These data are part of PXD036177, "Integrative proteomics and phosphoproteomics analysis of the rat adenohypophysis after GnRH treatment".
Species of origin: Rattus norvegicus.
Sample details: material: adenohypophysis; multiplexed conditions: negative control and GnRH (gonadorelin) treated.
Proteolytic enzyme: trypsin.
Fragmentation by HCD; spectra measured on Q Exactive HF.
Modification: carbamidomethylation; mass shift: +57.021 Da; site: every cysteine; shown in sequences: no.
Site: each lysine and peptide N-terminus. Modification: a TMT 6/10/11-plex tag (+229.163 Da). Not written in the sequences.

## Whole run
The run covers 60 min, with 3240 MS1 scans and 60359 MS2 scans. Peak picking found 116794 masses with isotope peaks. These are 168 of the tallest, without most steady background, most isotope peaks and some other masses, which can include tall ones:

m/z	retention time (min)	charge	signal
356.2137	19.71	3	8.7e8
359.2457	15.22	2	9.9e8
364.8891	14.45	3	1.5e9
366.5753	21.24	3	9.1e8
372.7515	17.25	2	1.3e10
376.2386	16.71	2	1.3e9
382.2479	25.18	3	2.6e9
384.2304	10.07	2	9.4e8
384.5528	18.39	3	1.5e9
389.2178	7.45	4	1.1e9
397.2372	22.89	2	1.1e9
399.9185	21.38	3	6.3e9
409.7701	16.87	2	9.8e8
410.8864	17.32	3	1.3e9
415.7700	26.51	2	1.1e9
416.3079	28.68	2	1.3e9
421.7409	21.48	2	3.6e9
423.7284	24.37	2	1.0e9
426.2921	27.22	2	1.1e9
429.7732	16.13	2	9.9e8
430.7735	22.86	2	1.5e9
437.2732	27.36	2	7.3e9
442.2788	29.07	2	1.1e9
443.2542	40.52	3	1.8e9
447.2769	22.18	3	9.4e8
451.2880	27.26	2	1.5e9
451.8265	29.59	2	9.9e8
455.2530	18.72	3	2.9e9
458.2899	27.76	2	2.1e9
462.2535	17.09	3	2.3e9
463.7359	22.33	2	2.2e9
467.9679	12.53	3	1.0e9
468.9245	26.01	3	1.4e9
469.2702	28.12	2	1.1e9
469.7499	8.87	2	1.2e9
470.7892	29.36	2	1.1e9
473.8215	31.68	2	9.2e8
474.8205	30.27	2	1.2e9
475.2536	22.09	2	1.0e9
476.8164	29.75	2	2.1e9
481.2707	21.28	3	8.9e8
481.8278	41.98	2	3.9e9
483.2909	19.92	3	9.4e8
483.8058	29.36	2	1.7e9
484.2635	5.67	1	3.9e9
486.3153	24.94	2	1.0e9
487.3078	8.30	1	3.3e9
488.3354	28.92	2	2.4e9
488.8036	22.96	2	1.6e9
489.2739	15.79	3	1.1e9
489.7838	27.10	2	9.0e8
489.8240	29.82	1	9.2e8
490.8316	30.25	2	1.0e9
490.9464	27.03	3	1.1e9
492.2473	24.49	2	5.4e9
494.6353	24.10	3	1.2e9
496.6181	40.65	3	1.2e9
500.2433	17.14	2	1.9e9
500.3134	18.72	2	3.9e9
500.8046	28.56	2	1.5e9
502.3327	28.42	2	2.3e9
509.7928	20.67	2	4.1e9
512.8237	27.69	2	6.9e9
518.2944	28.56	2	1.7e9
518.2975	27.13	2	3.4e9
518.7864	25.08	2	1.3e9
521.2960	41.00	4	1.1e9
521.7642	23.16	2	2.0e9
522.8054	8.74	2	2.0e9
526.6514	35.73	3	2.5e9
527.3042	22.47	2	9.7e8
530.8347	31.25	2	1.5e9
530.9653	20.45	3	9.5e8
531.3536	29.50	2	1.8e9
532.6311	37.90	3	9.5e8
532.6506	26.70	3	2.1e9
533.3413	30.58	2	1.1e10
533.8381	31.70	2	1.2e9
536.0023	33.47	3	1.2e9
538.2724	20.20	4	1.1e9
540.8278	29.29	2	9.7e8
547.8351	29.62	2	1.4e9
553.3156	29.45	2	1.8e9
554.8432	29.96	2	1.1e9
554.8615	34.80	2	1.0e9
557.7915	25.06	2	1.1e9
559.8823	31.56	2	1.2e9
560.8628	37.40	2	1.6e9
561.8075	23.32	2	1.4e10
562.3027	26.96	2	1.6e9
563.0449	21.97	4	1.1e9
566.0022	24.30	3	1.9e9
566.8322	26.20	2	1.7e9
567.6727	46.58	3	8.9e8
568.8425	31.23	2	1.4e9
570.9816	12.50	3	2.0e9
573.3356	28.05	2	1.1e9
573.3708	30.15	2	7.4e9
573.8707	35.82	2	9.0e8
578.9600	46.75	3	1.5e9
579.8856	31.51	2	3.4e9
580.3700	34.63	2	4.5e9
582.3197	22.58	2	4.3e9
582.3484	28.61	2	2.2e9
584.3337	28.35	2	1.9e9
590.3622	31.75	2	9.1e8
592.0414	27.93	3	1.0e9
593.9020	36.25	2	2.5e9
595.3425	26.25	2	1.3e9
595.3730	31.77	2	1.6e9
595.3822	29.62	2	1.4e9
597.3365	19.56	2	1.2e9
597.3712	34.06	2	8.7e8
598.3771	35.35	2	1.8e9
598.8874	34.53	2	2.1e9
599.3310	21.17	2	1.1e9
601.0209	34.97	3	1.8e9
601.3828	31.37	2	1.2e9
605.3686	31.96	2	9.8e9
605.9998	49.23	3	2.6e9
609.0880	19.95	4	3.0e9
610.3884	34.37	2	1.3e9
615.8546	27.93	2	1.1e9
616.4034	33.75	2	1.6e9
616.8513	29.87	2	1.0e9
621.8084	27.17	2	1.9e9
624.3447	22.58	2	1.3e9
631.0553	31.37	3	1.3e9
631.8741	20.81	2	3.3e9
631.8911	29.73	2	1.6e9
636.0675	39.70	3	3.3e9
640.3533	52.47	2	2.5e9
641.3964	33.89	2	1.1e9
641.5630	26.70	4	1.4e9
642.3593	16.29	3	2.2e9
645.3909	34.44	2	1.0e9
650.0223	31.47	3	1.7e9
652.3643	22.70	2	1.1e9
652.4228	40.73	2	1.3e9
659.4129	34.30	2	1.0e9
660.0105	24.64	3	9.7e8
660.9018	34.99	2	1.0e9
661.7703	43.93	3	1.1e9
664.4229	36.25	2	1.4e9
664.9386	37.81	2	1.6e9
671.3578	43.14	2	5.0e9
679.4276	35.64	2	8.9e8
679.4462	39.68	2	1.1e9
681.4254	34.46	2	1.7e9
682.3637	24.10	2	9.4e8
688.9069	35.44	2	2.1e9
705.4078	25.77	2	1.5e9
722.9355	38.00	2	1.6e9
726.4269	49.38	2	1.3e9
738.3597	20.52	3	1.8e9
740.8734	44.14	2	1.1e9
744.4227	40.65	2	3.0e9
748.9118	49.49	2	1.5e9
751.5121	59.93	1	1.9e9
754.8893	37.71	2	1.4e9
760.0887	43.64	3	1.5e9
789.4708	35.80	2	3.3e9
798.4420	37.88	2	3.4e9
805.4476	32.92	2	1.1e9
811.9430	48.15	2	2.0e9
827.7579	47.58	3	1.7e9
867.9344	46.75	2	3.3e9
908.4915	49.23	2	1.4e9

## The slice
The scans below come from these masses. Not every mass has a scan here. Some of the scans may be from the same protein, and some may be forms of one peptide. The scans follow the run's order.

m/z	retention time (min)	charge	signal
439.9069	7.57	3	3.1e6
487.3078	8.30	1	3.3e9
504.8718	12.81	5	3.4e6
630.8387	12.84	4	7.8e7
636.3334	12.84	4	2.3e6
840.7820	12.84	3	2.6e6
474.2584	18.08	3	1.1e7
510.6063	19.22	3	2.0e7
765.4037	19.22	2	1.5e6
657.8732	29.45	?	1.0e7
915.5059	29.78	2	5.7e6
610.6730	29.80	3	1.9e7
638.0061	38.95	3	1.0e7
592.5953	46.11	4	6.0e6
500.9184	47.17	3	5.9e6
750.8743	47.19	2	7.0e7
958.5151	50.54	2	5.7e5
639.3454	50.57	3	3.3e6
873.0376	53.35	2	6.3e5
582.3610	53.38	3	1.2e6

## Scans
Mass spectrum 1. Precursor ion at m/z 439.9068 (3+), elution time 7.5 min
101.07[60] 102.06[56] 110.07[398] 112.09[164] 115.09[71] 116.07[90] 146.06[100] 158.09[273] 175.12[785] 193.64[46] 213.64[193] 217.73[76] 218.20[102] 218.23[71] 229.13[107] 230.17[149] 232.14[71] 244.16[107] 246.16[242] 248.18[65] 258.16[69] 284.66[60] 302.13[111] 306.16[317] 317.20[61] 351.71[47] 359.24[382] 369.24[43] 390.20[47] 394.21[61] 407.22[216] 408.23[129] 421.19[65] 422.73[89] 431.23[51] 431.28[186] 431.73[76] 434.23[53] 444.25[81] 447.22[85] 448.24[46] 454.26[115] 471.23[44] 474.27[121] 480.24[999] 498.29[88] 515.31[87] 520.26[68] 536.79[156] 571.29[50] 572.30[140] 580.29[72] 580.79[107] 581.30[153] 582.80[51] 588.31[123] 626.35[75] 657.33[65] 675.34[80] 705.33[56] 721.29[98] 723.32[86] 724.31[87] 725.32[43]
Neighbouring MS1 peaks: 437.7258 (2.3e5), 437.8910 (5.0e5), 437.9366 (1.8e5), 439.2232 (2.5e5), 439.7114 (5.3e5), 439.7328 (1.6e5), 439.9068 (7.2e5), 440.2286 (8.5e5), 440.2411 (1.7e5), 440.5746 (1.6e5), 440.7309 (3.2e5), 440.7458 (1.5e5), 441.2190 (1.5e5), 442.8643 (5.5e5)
Interpreted peaks:
b6^2+ 480.24
y1 175.12
y3 359.24
y1-17 158.09
y2 246.16
imm(R-17) 112.09
b7^2+ 536.79
whole tag 230.17
b8^2+ 572.30
y5 588.31
y4 474.27
y2-17 229.13
b5^2+ 422.73
b2-17 498.29
b2 515.31
y6 675.34
b3-17 626.35
b2^2+ 258.16
y6-18 657.33
imm(Q) 101.07
imm(E) 102.06
precursor-17^3+ 434.23
y5-17 571.29
b1^2+ 193.64
b6-18^2+ 471.23
Proposed peptide: REQSNDIAR (near certain)
Source protein: Cbx5 protein (Cbx5, B2RYU7)

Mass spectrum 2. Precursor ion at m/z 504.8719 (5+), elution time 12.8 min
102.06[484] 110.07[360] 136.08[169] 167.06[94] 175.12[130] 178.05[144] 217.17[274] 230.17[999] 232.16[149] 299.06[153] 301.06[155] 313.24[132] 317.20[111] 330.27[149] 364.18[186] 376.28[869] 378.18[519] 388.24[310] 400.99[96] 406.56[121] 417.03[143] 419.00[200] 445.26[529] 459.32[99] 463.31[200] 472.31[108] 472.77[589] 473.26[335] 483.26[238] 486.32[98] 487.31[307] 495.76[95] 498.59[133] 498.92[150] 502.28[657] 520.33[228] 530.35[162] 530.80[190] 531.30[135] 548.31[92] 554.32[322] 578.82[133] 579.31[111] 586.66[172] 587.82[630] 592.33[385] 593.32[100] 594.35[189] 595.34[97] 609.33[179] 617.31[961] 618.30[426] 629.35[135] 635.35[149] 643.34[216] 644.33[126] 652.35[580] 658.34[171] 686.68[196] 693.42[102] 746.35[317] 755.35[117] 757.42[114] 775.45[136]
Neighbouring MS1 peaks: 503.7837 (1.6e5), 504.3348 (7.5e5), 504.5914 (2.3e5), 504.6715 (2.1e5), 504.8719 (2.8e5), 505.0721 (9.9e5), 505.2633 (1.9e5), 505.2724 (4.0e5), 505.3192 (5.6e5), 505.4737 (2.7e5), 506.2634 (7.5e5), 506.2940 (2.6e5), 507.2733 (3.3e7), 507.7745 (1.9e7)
Interpreted peaks:
whole tag 230.17
b5 617.31
y1 376.28
b4 502.28
y9^2+ 587.82
y10^2+ 652.35
b3 445.26
imm(E) 102.06
y12^3+ 592.33
y11^3+ 554.32
b6 746.35
b2 388.24
internal-KE 487.31
y3 520.33
y10-18^2+ 643.34
y2 463.31
b16^3+ 686.68
y8^2+ 530.80
b8^2+ 609.33
y2^2+ 232.16
y13^3+ 635.35
y6 775.45
y9-18^2+ 578.82
b1 317.20
y9-17^2+ 579.31
internal-KE-28 459.32
Proposed peptide: SAGGDENKENERPSAGSK (near certain)
Source protein: Signal recognition particle subunit SRP68 (Srp68, A0A8I6G2B2)

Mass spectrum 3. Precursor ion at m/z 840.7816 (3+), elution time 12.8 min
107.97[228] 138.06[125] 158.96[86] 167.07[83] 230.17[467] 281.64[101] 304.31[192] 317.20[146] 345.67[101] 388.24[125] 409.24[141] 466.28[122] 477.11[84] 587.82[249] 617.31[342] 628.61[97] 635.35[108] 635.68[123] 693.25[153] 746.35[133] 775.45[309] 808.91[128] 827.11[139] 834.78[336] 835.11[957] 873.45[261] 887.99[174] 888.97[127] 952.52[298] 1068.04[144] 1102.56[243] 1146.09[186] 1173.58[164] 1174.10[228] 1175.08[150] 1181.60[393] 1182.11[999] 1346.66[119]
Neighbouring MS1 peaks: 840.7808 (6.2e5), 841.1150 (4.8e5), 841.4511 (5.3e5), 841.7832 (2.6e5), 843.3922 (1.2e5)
Same neutral mass as scan 2, in a different charge state and at about the same time. Shared peaks include that scan's b1, b2, b5, b6, y6 and y9^2+.
Interpreted peaks:
precursor-17^3+ 835.11
whole tag 230.17
b5 617.31
precursor-18^3+ 834.78
y6 775.45
y13^2+ 952.52
b12^2+ 873.45
y9^2+ 587.82
y17^2+ 1102.56
y12^2+ 887.99
b1 317.20
b6 746.35
b2 388.24
y7^2+ 466.28
Proposed peptide: SAGGDENKENERPSAGSK (very likely)
Source protein: Signal recognition particle subunit SRP68 (Srp68, A0A8I6G2B2)

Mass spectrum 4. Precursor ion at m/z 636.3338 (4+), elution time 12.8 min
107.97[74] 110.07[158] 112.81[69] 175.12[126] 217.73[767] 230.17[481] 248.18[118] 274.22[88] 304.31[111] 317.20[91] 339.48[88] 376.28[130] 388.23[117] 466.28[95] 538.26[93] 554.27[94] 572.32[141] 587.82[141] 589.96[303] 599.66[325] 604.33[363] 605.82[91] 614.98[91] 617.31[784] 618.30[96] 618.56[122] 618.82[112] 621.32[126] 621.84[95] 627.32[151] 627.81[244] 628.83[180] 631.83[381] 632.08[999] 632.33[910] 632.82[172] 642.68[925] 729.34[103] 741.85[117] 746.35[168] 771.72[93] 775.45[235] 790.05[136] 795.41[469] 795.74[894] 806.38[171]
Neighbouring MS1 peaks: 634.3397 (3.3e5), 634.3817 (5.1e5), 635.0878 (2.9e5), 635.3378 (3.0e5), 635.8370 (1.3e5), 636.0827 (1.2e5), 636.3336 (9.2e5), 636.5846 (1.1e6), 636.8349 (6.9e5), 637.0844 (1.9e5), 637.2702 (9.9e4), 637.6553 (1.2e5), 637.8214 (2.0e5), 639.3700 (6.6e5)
Interpreted peaks:
precursor-17^4+ 632.08
y13^3+ 642.68
precursor-17^4+ isotope 632.33
b5 617.31
whole tag 230.17
precursor-18^4+ 631.83
y12^3+ 599.66
b12^3+ 589.96
y6 775.45
b11^2+ 806.38
b6 746.35
y9^2+ 587.82
y1 376.28
b10^2+ 741.85
y6^2+ 388.23
y7^2+ 466.28
b1 317.20
Proposed peptide: SAGGDENKENERPSAGSK with a sodium ion in place of a proton (+21.982 Da); the site is not settled (toss-up)
Source protein: Signal recognition particle subunit SRP68 (Srp68, A0A8I6G2B2), if the peptide is right

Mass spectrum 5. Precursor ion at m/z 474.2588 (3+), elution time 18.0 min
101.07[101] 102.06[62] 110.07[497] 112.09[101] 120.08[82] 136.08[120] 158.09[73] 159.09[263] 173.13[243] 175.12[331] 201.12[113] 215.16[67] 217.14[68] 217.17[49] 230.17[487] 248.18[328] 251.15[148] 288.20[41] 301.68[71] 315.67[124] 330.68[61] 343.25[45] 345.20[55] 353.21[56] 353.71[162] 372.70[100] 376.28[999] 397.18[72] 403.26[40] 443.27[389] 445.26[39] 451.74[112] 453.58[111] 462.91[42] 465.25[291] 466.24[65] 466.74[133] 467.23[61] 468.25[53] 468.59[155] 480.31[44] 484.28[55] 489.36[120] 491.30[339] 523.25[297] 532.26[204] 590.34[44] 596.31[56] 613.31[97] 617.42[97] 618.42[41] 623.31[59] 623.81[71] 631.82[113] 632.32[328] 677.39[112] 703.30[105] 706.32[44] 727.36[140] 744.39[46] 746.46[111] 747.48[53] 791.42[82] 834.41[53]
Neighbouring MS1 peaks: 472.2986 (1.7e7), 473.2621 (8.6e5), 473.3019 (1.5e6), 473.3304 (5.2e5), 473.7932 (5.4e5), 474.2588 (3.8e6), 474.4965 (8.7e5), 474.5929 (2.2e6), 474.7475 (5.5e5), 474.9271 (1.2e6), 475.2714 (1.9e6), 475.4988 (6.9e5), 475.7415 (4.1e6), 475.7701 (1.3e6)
Interpreted peaks:
y1 376.28
whole tag 230.17
y2 491.30
b6^2+ 523.25
imm(W) 159.09
precursor-17^3+ 468.59
b2^2+ 251.15
b4-17 727.36
b3^2+ 315.67
y5-18^2+ 451.74
y3 677.39
imm(R-17) 112.09
b4^2+ 372.70
b3-17 613.31
y4 791.42
imm(E) 102.06
y3-17^2+ 330.68
b2-17 484.28
b4 744.39
Proposed peptide: RDENWDK (near certain)
Source protein: Synapse-associated protein 1 (Syap1, A6K2N4)

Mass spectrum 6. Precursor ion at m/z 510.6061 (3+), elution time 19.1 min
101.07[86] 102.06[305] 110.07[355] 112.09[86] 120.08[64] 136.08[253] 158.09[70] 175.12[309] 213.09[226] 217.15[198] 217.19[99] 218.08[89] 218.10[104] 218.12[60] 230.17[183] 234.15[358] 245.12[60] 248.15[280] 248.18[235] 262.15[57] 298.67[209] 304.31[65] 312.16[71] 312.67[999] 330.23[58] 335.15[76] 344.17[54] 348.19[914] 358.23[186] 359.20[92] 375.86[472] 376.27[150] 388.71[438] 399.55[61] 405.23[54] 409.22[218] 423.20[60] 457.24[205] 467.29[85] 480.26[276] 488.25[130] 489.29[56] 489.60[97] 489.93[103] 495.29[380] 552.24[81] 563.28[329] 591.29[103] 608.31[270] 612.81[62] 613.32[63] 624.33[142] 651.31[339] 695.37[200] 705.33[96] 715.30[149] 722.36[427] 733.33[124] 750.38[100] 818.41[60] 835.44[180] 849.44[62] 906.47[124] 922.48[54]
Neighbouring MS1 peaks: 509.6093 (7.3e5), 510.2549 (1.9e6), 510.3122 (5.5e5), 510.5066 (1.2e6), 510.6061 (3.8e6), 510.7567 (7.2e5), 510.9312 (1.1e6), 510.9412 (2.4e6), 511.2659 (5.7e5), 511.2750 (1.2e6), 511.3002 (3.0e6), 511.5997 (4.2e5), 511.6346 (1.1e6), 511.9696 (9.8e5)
Interpreted peaks:
b3^2+ 312.67
b4^2+ 348.19
y6 722.36
b2 495.29
imm(H) 110.07
y1 175.12
imm(E) 102.06
b2^2+ 248.15
y4 480.26
y5 608.31
y3 409.22
b4 695.37
b1 358.23
whole tag 230.17
y7 835.44
b3 624.33
y8 906.47
y5-17 591.29
y6-17 705.33
imm(Q) 101.07
imm(R-17) 112.09
a2 467.29
y1-17 158.09
imm(F) 120.08
y7-17 818.41
y2-17 245.12
a1 330.23
y2 262.15
Proposed peptide: QHEALNQAFSR (near certain)
Source protein: Pappalysin 2 (Pappa2, A0A0G2JU68)

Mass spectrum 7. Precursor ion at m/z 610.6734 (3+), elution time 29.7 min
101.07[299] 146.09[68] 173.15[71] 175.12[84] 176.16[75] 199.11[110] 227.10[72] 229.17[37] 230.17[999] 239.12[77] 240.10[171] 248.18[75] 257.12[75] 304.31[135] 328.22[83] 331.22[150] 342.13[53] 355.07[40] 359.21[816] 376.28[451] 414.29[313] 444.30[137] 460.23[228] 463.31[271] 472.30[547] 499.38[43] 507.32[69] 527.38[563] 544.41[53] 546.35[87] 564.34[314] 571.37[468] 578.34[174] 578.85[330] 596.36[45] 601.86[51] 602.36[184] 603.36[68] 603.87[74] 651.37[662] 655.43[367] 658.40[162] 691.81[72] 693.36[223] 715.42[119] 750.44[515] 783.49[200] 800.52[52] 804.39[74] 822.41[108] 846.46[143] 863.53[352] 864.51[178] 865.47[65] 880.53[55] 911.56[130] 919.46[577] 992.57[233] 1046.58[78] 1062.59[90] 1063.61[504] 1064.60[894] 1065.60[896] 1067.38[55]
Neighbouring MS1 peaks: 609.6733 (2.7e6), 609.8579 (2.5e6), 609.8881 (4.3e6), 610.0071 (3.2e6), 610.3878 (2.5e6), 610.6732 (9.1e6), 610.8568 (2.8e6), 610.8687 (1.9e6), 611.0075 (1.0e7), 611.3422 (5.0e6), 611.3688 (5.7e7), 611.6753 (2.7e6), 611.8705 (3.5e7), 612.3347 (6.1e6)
Interpreted peaks:
whole tag 230.17
y6 919.46
b3 527.38
y1 376.28
b4 655.43
b2 414.29
imm(Q) 101.07
y2 463.31
y6^2+ 460.23
y4 693.36
b5 783.49
y3 578.34
b6 911.56
y5 822.41
y5-18 804.39
a3 499.38
Proposed peptide: ALLQQQPEDDSK (near certain)
Source protein: Signal recognition particle subunit SRP68 (Srp68, A0A8I6G2B2)

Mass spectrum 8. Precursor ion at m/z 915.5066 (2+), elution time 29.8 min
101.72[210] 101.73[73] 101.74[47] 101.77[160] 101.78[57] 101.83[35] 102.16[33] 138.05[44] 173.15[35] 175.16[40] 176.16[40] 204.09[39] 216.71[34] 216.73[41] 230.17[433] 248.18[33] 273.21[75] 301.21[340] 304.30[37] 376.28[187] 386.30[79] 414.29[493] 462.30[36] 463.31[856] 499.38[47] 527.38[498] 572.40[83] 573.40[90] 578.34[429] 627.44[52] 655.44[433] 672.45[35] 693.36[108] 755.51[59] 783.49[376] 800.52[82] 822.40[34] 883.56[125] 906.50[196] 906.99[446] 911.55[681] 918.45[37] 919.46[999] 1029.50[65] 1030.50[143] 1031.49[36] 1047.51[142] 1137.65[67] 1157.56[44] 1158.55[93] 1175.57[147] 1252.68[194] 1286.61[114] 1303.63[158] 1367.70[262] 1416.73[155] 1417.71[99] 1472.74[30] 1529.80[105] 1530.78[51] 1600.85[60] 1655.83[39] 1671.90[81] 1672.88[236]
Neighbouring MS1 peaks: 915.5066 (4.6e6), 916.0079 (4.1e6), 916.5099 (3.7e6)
Same neutral mass as scan 7, at another charge and at about the same time. Recurring here: that scan's b5, b6, y1, y2, y3, y4, y5 and y6.
Interpreted peaks:
y6 919.46
y2 463.31
b6 911.55
b3 527.38
b2 414.29
precursor-17^2+ 906.99
whole tag 230.17
b4 655.44
y3 578.34
b5 783.49
b1 301.21
b10 1367.70
precursor-18^2+ 906.50
b9 1252.68
y1 376.28
y9 1303.63
y10 1416.73
y8 1175.57
y7-17 1030.50
y7 1047.51
a6 883.56
y9-17 1286.61
y4 693.36
y11 1529.80
y8-17 1158.55
a2 386.30
a1 273.21
b8 1137.65
y7-18 1029.50
a4 627.44
a3 499.38
y8-18 1157.56
y5 822.40
Proposed peptide: ALLQQQPEDDSK (near certain)
Source protein: Signal recognition particle subunit SRP68 (Srp68, A0A8I6G2B2)

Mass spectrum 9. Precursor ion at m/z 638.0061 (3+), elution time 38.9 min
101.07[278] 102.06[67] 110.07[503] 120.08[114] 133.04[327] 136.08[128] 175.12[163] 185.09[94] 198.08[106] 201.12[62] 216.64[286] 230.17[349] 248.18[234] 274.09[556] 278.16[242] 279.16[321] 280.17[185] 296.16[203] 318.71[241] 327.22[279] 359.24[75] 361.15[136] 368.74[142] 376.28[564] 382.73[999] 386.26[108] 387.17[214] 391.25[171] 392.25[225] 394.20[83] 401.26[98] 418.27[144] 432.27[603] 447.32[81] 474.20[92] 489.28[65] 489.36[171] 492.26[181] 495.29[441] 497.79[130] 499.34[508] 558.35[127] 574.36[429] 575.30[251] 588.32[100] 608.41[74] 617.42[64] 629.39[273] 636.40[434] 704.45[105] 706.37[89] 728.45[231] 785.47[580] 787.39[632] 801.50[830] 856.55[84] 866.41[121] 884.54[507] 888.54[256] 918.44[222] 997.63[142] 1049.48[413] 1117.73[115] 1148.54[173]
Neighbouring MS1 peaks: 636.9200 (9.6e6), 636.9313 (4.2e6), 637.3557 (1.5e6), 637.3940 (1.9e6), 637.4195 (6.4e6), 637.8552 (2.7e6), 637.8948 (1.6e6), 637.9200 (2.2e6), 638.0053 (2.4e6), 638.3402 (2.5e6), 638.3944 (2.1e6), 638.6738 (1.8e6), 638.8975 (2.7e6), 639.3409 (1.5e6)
Interpreted peaks:
b5^2+ 382.73
y7 787.39
b6^2+ 432.27
b3 499.34
imm(H) 110.07
b4 636.40
y9 1049.48
whole tag 230.17
y5-18^2+ 279.16
imm(Q) 101.07
b4^2+ 318.71
y8 918.44
y10 1148.54
y1 175.12
b7^2+ 497.79
b2 386.26
y7^2+ 394.20
y3 359.24
a4 608.41
imm(E) 102.06
b7-17^2+ 489.28
Proposed peptide: GVLHQVMMPDSEALR (near certain)
Source protein: DnaJ homolog subfamily C member 11 (Dnajc11, A6IUF7)

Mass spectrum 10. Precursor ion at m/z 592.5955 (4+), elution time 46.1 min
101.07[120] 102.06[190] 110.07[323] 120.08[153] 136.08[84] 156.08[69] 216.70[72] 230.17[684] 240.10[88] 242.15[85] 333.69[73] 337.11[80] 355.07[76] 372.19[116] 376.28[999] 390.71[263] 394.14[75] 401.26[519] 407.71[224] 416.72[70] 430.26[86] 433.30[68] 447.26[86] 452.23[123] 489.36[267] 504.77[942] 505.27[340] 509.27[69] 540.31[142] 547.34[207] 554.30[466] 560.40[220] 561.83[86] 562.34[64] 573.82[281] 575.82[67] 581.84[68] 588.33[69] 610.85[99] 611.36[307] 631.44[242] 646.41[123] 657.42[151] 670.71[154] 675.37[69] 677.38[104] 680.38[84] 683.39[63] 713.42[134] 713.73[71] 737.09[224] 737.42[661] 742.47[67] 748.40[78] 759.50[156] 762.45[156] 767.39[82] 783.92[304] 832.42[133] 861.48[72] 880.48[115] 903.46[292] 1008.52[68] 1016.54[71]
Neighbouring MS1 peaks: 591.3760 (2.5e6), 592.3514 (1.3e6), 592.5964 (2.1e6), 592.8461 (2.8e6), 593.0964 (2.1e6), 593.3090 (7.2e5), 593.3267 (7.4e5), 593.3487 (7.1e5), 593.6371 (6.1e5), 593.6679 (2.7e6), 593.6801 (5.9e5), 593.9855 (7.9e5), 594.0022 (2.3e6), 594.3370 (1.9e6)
Interpreted peaks: none made
Proposed peptide: not identified

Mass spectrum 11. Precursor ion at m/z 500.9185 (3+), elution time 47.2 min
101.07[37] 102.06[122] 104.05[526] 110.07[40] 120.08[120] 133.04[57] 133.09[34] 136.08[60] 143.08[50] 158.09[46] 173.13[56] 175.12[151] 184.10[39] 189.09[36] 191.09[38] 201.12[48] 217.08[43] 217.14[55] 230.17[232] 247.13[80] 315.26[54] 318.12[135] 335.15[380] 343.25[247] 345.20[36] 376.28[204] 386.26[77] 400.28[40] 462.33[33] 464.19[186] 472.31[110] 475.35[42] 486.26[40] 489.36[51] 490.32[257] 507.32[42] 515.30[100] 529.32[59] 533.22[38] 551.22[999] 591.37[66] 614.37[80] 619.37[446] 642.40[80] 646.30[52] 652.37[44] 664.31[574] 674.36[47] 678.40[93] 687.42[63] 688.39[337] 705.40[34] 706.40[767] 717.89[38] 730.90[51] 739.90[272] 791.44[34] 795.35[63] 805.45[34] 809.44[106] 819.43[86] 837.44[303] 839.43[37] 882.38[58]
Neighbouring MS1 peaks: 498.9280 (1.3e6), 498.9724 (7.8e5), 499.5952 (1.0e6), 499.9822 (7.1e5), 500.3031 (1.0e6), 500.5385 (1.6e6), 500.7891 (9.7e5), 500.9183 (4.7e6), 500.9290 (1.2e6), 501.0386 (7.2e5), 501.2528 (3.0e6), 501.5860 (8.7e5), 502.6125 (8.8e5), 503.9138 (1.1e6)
Interpreted peaks:
y4 551.22
b4 706.40
y5 664.31
imm(M) 104.05
b3 619.37
y2 335.15
b4-18 688.39
b5 837.44
b2 490.32
b1 343.25
whole tag 230.17
y3 464.19
y1 175.12
y2-17 318.12
imm(E) 102.06
imm(F) 120.08
b2-18 472.31
a5 809.44
a4 678.40
b5-18 819.43
a3 591.37
y6 795.35
y7 882.38
imm(C(cam)) 133.04
internal-LS-28 173.13
a1 315.26
y5-18 646.30
internal-LS 201.12
y1-17 158.09
internal-ES 217.08
y4-18 533.22
internal-ES-28 189.09
a2 462.33
Proposed peptide: LFESMLSECR (near certain)
Source protein: Signal recognition particle subunit SRP68 (Srp68, A0A8I6G2B2)

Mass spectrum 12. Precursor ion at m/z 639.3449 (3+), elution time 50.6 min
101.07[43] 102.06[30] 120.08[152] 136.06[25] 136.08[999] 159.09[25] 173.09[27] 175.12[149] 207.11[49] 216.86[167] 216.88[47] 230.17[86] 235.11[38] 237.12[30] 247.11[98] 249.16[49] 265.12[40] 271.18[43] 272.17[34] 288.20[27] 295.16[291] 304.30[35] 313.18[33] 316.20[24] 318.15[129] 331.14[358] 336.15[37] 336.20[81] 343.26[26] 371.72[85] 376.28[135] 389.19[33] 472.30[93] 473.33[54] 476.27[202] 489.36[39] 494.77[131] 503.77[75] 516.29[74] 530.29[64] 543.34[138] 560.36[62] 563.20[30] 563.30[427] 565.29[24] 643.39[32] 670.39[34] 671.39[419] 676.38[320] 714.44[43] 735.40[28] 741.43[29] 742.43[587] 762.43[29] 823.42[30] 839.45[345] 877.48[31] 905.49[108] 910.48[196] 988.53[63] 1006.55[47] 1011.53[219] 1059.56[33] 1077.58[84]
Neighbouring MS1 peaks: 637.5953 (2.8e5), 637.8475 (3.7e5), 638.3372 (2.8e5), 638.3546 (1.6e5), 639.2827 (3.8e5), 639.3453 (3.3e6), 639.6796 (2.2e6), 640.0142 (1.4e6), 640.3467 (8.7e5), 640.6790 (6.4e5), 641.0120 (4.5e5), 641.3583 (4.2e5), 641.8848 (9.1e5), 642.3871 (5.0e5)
Interpreted peaks:
imm(Y) 136.08
b5 742.43
y5 563.30
b4 671.39
y7 839.45
y6 676.38
y9 1011.53
y4 476.27
y8 910.48
y1 175.12
b3 543.34
internal-AYT-18 318.15
b6 905.49
internal-YT-18 247.11
b2 472.30
whole tag 230.17
b8 1077.58
b7-18 988.53
internal-AY-28 207.11
b7 1006.55
a5 714.44
y2-17 271.18
imm(Q) 101.07
internal-YT 265.12
internal-AY 235.11
internal-AYT 336.15
internal-LSGM 389.19
internal-YT-28 237.12
imm(E) 102.06
y2 288.20
internal-TA 173.09
b1 343.26
Proposed peptide: LEAQAYTAYLSGMLR (near certain)
Source protein: Signal recognition particle subunit SRP68 (Srp68, A0A8I6G2B2)

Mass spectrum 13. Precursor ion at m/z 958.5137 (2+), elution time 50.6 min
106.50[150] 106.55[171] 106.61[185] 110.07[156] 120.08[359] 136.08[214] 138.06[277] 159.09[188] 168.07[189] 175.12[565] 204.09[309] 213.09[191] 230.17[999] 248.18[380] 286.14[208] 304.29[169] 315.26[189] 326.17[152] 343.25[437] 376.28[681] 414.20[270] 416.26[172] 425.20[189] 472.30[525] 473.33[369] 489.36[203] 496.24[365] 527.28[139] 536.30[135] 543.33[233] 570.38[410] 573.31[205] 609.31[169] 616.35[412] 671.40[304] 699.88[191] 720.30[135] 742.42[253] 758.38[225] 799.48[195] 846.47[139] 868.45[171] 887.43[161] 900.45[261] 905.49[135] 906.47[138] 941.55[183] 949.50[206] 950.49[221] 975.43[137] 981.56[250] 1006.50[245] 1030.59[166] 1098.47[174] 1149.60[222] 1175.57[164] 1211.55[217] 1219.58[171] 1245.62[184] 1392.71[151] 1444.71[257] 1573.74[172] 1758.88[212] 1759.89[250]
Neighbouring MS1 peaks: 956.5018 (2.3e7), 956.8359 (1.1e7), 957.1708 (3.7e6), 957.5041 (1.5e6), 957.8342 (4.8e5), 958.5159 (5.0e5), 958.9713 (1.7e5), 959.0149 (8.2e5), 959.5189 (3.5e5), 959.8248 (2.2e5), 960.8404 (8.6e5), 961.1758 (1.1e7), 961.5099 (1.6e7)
The same neutral mass as scan 12, at another charge and at about the same time. The peaks in common include that scan's b1, b2, b3, b4, b5, b6 and y1.
Interpreted peaks:
whole tag 230.17
y1 175.12
b2 472.30
b1 343.25
b4 671.40
y13 1444.71
b5 742.42
b3 543.33
imm(Y) 136.08
precursor-18^2+ 949.50
a1 315.26
y11 1245.62
y14 1573.74
b6 905.49
Proposed peptide: LEAQAYTAYLSGMLR (near certain)
Source protein: Signal recognition particle subunit SRP68 (Srp68, A0A8I6G2B2)

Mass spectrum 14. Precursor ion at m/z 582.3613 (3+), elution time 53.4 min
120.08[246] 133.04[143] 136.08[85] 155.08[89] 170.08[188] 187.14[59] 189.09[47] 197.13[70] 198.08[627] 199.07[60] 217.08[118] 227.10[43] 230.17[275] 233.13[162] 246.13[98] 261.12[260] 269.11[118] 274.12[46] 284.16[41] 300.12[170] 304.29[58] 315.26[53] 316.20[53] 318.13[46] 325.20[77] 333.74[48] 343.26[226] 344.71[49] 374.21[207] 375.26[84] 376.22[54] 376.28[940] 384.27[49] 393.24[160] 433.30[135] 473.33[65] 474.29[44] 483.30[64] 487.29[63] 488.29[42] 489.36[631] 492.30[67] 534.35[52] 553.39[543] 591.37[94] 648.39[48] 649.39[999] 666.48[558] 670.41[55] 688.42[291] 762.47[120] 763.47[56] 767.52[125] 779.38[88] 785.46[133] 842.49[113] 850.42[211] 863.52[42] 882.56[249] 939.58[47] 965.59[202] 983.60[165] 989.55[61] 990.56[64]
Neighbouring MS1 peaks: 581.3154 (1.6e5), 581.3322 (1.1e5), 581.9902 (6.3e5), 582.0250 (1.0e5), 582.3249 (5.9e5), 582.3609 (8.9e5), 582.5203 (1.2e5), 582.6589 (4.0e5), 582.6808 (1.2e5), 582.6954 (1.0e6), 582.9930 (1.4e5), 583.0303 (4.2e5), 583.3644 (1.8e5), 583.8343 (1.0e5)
Interpreted peaks:
y3 649.39
y1 376.28
y2 489.36
b4 666.48
b3 553.39
whole tag 230.17
b6 882.56
b1 343.26
b7-18 965.59
internal-TDT-18 300.12
b7 983.60
imm(C(cam)) 133.04
b5 767.52
y4 762.47
internal-TD 217.08
internal-LC-28 246.13
y3^2+ 325.20
a1 315.26
internal-TD-28 189.09
internal-LC 274.12
internal-TDT 318.13
y5 863.52
Proposed peptide: LPLLTDTLCLK (near certain)
Source protein: LOC687105 protein (Arhgef16, B2GUW2)

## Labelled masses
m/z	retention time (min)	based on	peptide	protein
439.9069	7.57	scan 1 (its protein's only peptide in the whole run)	REQSNDIAR	Cbx5 (rests on one peptide)
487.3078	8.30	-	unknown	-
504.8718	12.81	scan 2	SAGGDENKENERPSAGSK	Srp68
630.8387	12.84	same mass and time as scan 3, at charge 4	SAGGDENKENERPSAGSK	Srp68
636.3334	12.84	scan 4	SAGGDENKENERPSAGSK + a sodium ion in place of a proton (+21.982 Da) (site open) (only a guess)	Srp68, if the peptide is right
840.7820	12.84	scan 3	SAGGDENKENERPSAGSK	Srp68
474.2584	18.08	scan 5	RDENWDK	Syap1
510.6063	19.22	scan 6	QHEALNQAFSR	Pappa2
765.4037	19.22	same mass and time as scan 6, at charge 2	QHEALNQAFSR	Pappa2
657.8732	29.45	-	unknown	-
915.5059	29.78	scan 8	ALLQQQPEDDSK	Srp68
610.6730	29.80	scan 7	ALLQQQPEDDSK	Srp68
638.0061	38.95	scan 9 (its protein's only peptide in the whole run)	GVLHQVMMPDSEALR	Dnajc11 (rests on one peptide)
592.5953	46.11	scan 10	unknown	-
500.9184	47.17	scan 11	LFESMLSECR	Srp68
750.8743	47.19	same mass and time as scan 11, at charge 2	LFESMLSECR	Srp68
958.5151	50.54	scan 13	LEAQAYTAYLSGMLR	Srp68
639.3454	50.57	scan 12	LEAQAYTAYLSGMLR	Srp68
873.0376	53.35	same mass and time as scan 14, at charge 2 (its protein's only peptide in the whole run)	LPLLTDTLCLK	Arhgef16 (rests on one peptide)
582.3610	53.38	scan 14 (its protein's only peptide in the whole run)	LPLLTDTLCLK	Arhgef16 (rests on one peptide)

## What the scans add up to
- Scans 2, 3, 7, 8, 11, 12 and 13: 4 peptides of Signal recognition particle subunit SRP68 (Srp68, A0A8I6G2B2). These scans cover residues 99-116, 251-265, 403-412 and 472-483 of its 693 residues. Scan 4 may belong here too.